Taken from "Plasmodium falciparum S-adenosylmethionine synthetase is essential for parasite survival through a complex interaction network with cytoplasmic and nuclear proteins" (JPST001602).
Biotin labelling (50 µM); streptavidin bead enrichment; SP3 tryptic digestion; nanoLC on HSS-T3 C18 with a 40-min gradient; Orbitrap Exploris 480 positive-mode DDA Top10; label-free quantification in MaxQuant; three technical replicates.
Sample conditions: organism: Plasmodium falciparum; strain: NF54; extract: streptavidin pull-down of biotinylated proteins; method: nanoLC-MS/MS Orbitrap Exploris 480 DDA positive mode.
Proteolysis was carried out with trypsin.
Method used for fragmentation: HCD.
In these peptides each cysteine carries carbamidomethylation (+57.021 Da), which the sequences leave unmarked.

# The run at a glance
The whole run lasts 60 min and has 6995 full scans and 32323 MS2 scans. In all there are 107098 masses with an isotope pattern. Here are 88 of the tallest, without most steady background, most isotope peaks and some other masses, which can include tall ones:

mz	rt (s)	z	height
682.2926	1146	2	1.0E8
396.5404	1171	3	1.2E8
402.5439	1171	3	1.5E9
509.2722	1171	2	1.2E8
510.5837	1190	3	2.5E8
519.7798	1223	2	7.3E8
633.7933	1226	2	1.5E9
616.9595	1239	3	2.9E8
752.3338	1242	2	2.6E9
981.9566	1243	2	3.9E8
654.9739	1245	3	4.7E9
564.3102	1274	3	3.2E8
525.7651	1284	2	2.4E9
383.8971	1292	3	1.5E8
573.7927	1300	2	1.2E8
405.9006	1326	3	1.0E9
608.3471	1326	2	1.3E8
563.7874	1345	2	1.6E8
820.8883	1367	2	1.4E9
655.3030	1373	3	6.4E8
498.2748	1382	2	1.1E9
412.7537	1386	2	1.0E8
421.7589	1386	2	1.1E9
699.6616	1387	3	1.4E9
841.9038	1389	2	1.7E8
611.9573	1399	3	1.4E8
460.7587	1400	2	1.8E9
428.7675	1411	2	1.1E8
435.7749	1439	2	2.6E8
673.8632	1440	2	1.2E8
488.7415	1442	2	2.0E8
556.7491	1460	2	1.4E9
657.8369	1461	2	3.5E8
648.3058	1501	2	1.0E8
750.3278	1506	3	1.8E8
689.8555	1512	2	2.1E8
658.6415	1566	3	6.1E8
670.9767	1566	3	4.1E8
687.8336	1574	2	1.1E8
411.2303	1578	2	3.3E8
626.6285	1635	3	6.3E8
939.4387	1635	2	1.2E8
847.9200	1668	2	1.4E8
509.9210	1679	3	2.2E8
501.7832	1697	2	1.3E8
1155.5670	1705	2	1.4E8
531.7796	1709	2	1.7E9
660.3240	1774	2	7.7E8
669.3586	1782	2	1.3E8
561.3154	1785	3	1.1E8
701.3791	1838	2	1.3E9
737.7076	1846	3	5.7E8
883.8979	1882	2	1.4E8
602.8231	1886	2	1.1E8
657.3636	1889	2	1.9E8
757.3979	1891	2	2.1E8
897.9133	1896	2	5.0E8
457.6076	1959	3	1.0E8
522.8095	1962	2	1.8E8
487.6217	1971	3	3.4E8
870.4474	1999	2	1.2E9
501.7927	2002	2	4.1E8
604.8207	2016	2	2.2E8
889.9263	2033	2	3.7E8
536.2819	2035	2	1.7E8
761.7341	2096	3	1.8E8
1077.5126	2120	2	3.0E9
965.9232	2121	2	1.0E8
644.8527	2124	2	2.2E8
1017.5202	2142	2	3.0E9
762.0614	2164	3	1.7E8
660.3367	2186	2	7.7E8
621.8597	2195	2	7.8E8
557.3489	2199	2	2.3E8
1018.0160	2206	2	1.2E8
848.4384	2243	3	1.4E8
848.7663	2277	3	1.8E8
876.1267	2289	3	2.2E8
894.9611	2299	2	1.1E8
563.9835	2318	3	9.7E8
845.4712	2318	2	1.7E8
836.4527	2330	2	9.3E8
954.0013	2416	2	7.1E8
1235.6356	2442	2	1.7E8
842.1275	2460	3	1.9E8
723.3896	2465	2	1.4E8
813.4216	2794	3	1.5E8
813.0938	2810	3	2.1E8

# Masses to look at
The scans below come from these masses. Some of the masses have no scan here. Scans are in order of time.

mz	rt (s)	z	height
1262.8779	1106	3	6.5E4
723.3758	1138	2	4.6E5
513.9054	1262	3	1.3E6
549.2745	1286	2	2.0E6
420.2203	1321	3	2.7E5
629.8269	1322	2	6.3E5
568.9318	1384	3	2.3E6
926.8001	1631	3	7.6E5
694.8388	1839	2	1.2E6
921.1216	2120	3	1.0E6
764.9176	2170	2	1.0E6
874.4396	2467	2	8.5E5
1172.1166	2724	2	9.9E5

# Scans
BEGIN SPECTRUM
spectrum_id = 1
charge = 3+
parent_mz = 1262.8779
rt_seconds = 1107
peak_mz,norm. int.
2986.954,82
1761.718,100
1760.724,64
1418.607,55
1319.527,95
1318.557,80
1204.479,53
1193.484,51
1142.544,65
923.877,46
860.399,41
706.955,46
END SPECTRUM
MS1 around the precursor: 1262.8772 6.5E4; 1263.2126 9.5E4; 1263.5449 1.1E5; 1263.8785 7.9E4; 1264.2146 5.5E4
Peptide call: IETDKNNNNVNDNVNDNVNDNVNDNDNDNDINR, probability 60%
Annotation: 860.399 = y7, 1142.544 = b10, 1204.479 = y10, 1760.724 = y15, 1761.718 = y15 isotope

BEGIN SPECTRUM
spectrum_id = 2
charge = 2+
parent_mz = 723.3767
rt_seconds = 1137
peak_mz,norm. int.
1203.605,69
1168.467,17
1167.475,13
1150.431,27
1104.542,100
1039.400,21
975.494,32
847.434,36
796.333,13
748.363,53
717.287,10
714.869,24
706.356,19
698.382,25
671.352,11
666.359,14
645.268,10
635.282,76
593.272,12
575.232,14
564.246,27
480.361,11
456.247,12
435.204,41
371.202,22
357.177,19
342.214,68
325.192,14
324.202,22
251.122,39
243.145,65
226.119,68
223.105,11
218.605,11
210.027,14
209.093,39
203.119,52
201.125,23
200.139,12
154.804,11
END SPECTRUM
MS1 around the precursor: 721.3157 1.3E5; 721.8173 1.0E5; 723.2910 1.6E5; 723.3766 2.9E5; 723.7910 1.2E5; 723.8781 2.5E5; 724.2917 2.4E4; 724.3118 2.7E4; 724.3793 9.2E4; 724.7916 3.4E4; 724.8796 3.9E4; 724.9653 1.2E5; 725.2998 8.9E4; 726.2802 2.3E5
Peptide call: NKVEQVIAECQK, probability 99%
Annotation: 226.119 = b2-NH3, 243.145 = b2, 324.202 = b3-H2O, 325.192 = b3-NH3, 342.214 = b3, 357.177 = int VEQ, 435.204 = y3, 456.247 = int VEQV, 564.246 = y4, 635.282 = y5, 666.359 = y11++, 698.382 = b6, 714.869 = prec-NH3++, 748.363 = y6, 847.434 = y7, 975.494 = y8, 1104.542 = y9, 1203.605 = y10

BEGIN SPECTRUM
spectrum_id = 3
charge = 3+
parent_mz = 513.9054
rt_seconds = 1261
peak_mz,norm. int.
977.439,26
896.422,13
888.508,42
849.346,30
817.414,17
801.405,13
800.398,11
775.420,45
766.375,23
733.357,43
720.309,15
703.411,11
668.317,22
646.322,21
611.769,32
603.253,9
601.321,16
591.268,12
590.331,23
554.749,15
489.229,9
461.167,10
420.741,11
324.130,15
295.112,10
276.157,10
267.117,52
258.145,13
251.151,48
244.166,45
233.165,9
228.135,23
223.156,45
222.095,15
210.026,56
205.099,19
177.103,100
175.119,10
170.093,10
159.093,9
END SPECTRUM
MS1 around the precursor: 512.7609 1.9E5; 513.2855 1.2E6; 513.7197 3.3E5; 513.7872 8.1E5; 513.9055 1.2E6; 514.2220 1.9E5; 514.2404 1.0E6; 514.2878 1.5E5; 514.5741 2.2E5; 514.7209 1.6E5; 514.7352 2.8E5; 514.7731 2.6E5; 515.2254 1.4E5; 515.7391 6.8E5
Peptide call: GFINMKEEGEEEK, probability 99%
Annotation: 177.103 = a2, 205.099 = b2, 258.145 = y2-H2O, 276.157 = y2, 489.229 = y8++, 554.749 = y9++, 591.268 = y5, 603.253 = y10-NH3++, 611.769 = y10++, 668.317 = y11++, 720.309 = y6, 849.346 = y7, 977.439 = y8

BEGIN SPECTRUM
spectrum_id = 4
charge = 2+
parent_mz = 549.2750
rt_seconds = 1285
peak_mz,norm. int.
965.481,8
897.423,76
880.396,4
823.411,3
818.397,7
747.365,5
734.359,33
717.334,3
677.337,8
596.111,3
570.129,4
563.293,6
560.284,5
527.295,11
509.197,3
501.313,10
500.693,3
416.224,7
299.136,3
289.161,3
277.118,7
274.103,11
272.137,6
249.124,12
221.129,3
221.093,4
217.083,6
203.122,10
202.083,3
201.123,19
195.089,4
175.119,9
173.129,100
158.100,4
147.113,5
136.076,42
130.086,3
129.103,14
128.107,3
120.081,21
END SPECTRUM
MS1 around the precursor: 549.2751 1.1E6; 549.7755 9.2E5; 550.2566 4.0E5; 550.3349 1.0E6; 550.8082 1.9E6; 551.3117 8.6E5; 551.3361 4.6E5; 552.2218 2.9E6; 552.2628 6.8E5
Peptide call: TVYGNFSGPR, probability 99%
Annotation: 120.081 = imm. F, 136.076 = imm. Y, 173.129 = a2, 175.119 = y1, 201.123 = b2, 221.093 = int YG, 416.224 = y4, 563.293 = y5, 677.337 = y6, 717.334 = y7-NH3, 734.359 = y7, 880.396 = y8-NH3, 897.423 = y8

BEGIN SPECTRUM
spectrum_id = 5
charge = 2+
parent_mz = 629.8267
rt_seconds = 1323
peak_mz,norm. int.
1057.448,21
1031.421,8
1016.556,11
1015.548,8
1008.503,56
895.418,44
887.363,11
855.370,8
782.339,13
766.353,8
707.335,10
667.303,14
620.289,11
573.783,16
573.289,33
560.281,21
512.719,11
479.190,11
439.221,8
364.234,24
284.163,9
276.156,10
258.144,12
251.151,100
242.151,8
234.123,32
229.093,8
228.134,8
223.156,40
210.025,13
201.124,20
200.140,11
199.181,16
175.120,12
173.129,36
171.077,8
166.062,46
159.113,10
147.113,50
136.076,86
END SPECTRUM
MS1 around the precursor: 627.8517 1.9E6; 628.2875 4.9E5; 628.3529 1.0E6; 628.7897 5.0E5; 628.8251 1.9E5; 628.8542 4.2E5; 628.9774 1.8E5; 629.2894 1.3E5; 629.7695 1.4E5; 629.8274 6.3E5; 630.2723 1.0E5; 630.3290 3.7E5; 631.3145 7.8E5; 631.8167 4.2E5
Peptide call: IHILDNNYEK, probability 99%
Annotation: 136.076 = imm. Y, 147.113 = y1, 223.156 = a2, 229.093 = int NN, 251.151 = b2, 258.144 = y2-H2O, 276.156 = y2, 364.234 = b3, 439.221 = y3, 573.289 = y9++, 667.303 = y5, 782.339 = y6, 895.418 = y7, 1008.503 = y8

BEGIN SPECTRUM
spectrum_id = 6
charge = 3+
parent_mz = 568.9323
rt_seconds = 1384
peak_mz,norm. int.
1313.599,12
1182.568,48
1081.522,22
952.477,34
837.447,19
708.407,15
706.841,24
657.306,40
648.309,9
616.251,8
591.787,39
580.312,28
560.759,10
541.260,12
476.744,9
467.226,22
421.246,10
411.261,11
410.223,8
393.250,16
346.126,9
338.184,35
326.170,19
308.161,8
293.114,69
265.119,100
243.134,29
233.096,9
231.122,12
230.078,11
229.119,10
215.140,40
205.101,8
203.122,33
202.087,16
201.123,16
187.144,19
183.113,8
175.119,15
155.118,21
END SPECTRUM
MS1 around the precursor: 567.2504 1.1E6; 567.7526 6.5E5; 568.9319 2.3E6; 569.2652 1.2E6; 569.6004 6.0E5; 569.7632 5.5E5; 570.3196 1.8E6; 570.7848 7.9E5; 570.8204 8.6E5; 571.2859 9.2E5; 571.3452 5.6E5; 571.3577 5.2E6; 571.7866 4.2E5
Peptide call: YEVMTEDEKIEYR, probability 99%
Annotation: 175.119 = y1, 201.123 = int EV-CO, 205.101 = int MT-CO, 215.140 = int IE-CO, 229.119 = int EV, 233.096 = int MT, 243.134 = int IE, 265.119 = a2, 293.114 = b2, 338.184 = y2, 346.126 = int TED, 410.223 = y6-H2O++, 467.226 = y3, 476.744 = y7++, 541.260 = y8++, 580.312 = y4, 591.787 = y9++, 648.309 = y10-H2O++, 657.306 = y10++, 706.841 = y11++, 708.407 = y5, 837.447 = y6, 952.477 = y7, 1081.522 = y8, 1182.568 = y9, 1313.599 = y10

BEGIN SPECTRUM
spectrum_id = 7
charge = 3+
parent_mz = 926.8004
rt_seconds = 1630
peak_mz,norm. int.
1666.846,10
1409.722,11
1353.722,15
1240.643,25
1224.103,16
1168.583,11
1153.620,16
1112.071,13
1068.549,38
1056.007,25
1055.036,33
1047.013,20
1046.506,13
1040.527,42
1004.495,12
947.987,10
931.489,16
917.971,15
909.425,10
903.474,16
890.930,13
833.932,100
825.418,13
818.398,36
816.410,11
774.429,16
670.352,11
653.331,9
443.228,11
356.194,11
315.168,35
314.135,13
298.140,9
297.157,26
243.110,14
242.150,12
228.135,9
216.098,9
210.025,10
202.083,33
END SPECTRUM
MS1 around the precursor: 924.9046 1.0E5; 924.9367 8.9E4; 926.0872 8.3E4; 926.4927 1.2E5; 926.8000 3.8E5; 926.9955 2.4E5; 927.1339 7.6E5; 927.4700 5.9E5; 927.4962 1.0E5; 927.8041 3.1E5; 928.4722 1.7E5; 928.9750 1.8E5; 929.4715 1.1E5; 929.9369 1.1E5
Peptide call: NSIQNITNLNEQNNIHISNENNIK, probability 90%
Annotation: 202.083 = b2, 216.098 = int TN, 228.135 = int NI, 242.150 = int IQ, 243.110 = int QN, 297.157 = b3-H2O, 298.140 = b3-NH3, 315.168 = b3, 356.194 = int IQN, 443.228 = b4, 653.331 = b6-NH3, 670.352 = b6, 818.398 = y7, 890.930 = y15++, 931.489 = y8, 1004.495 = y17++, 1046.506 = y18-NH3++, 1047.013 = y18-NH3++ isotope, 1055.036 = y18++, 1068.549 = y9, 1168.583 = y20++, 1224.103 = y21-NH3++, 1409.722 = y12, 1666.846 = y14

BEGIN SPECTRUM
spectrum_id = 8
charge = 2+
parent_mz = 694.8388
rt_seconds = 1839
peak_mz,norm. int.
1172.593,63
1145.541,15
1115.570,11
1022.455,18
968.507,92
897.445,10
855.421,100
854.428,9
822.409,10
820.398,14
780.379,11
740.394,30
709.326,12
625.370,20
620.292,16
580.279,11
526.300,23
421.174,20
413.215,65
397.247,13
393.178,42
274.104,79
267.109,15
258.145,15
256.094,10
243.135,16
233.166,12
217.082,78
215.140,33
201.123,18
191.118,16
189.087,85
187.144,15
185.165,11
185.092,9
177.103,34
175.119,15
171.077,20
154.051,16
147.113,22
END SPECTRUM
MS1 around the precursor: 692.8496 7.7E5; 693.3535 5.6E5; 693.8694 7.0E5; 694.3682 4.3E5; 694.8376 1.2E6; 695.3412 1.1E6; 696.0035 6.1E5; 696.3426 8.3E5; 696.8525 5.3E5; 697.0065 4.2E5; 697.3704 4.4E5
Peptide call: SEGFIDDVLHEK, probability 99%
Annotation: 147.113 = y1, 189.087 = a2, 217.082 = b2, 256.094 = b3-H2O, 258.145 = y2-H2O, 267.109 = int HE, 274.104 = b3, 393.178 = a4, 413.215 = y3, 421.174 = b4, 526.300 = y4, 625.370 = y5, 740.394 = y6, 855.421 = y7, 968.507 = y8, 1115.570 = y9, 1172.593 = y10

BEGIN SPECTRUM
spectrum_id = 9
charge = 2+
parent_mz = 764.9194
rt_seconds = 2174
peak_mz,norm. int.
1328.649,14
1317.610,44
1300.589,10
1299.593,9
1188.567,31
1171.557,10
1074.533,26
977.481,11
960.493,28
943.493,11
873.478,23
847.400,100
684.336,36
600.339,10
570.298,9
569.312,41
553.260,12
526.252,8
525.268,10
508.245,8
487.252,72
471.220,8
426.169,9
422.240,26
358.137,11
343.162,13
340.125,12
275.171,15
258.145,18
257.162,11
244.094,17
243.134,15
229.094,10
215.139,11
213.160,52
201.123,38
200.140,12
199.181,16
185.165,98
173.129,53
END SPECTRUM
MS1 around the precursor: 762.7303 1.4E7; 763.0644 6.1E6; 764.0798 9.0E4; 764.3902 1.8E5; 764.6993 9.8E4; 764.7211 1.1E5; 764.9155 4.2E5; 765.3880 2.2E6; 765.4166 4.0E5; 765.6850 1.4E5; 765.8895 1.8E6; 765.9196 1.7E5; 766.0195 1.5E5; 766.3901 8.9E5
Peptide call: SILDNISSVIPNEK, probability 90%
Annotation: 173.129 = a2, 201.123 = b2, 258.145 = y2-H2O, 343.162 = int LDN, 487.252 = y4, 525.268 = b5-H2O, 526.252 = b5-NH3, 600.339 = y5, 873.478 = y8
Probably mixed in: VLENNIYDFFQK (2+), giving 213.160 = b2, 275.171 = y2, 422.240 = y3, 569.312 = y4, 684.336 = y5, 847.400 = y6, 1188.567 = y9, 1317.610 = y10

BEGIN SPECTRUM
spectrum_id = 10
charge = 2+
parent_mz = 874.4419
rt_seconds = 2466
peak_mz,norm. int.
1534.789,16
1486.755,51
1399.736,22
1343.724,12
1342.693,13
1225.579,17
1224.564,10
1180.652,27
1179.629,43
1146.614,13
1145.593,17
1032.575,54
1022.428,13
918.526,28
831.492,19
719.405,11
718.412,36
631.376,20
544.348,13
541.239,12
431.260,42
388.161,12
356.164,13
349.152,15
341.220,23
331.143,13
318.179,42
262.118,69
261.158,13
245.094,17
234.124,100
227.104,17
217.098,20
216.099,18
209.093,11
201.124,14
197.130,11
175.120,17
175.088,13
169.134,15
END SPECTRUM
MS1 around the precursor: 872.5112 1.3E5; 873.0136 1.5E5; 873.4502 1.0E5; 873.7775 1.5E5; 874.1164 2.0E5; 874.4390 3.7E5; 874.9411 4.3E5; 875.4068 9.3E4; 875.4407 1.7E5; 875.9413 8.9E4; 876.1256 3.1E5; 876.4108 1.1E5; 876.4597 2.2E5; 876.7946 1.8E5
Peptide call: NFSGYFNSLSSILGNK, probability 99%
Annotation: 201.124 = int SL, 234.124 = a2, 245.094 = b2-NH3, 261.158 = y2, 262.118 = b2, 318.179 = y3, 331.143 = b3-H2O, 349.152 = b3, 388.161 = b4-H2O, 431.260 = y4, 544.348 = y5, 631.376 = y6, 718.412 = y7, 831.492 = y8, 918.526 = y9, 1032.575 = y10, 1179.629 = y11, 1342.693 = y12, 1399.736 = y13, 1486.755 = y14

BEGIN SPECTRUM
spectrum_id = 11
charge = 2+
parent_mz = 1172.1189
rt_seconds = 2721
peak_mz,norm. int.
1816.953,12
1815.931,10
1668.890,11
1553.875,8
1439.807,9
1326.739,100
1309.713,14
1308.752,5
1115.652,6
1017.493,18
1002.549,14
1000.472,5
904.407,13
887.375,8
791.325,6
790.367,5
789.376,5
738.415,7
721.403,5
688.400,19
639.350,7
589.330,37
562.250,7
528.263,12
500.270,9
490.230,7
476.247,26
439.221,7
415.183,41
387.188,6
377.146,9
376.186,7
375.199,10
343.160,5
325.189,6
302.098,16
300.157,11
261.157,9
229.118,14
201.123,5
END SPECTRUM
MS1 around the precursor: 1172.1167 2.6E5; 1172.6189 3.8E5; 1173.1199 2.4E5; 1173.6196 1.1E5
Peptide call: IDADIFDNLPNLNSLVLTNNK, probability 99%
Annotation: 201.123 = a2, 229.118 = b2, 261.157 = y2, 300.157 = b3, 302.098 = int DAD, 325.189 = int NLP, 343.160 = int DNL, 375.199 = y3, 376.186 = int DIF, 377.146 = int FDN, 387.188 = a4, 415.183 = b4, 476.247 = y4, 490.230 = int IFDN, 500.270 = a5, 528.263 = b5, 589.330 = y5, 639.350 = int PNLNSL, 688.400 = y6, 790.367 = b7, 887.375 = b8-NH3, 904.407 = b8, 1000.472 = b9-NH3, 1002.549 = y9, 1017.493 = b9, 1115.652 = y10, 1309.713 = y12-NH3, 1326.739 = y12, 1439.807 = y13, 1553.875 = y14, 1668.890 = y15, 1815.931 = y16

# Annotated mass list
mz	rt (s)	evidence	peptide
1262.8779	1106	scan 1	IETDKNNNNVNDNVNDNVNDNVNDNDNDNDINR (uncertain)
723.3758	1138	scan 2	NKVEQVIAECQK
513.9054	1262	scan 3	GFINMKEEGEEEK
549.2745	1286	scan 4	TVYGNFSGPR
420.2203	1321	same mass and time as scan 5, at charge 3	IHILDNNYEK
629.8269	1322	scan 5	IHILDNNYEK
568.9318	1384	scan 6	YEVMTEDEKIEYR
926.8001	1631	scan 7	NSIQNITNLNEQNNIHISNENNIK
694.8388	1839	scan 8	SEGFIDDVLHEK
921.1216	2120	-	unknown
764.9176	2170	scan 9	SILDNISSVIPNEK
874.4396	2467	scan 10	NFSGYFNSLSSILGNK
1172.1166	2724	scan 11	IDADIFDNLPNLNSLVLTNNK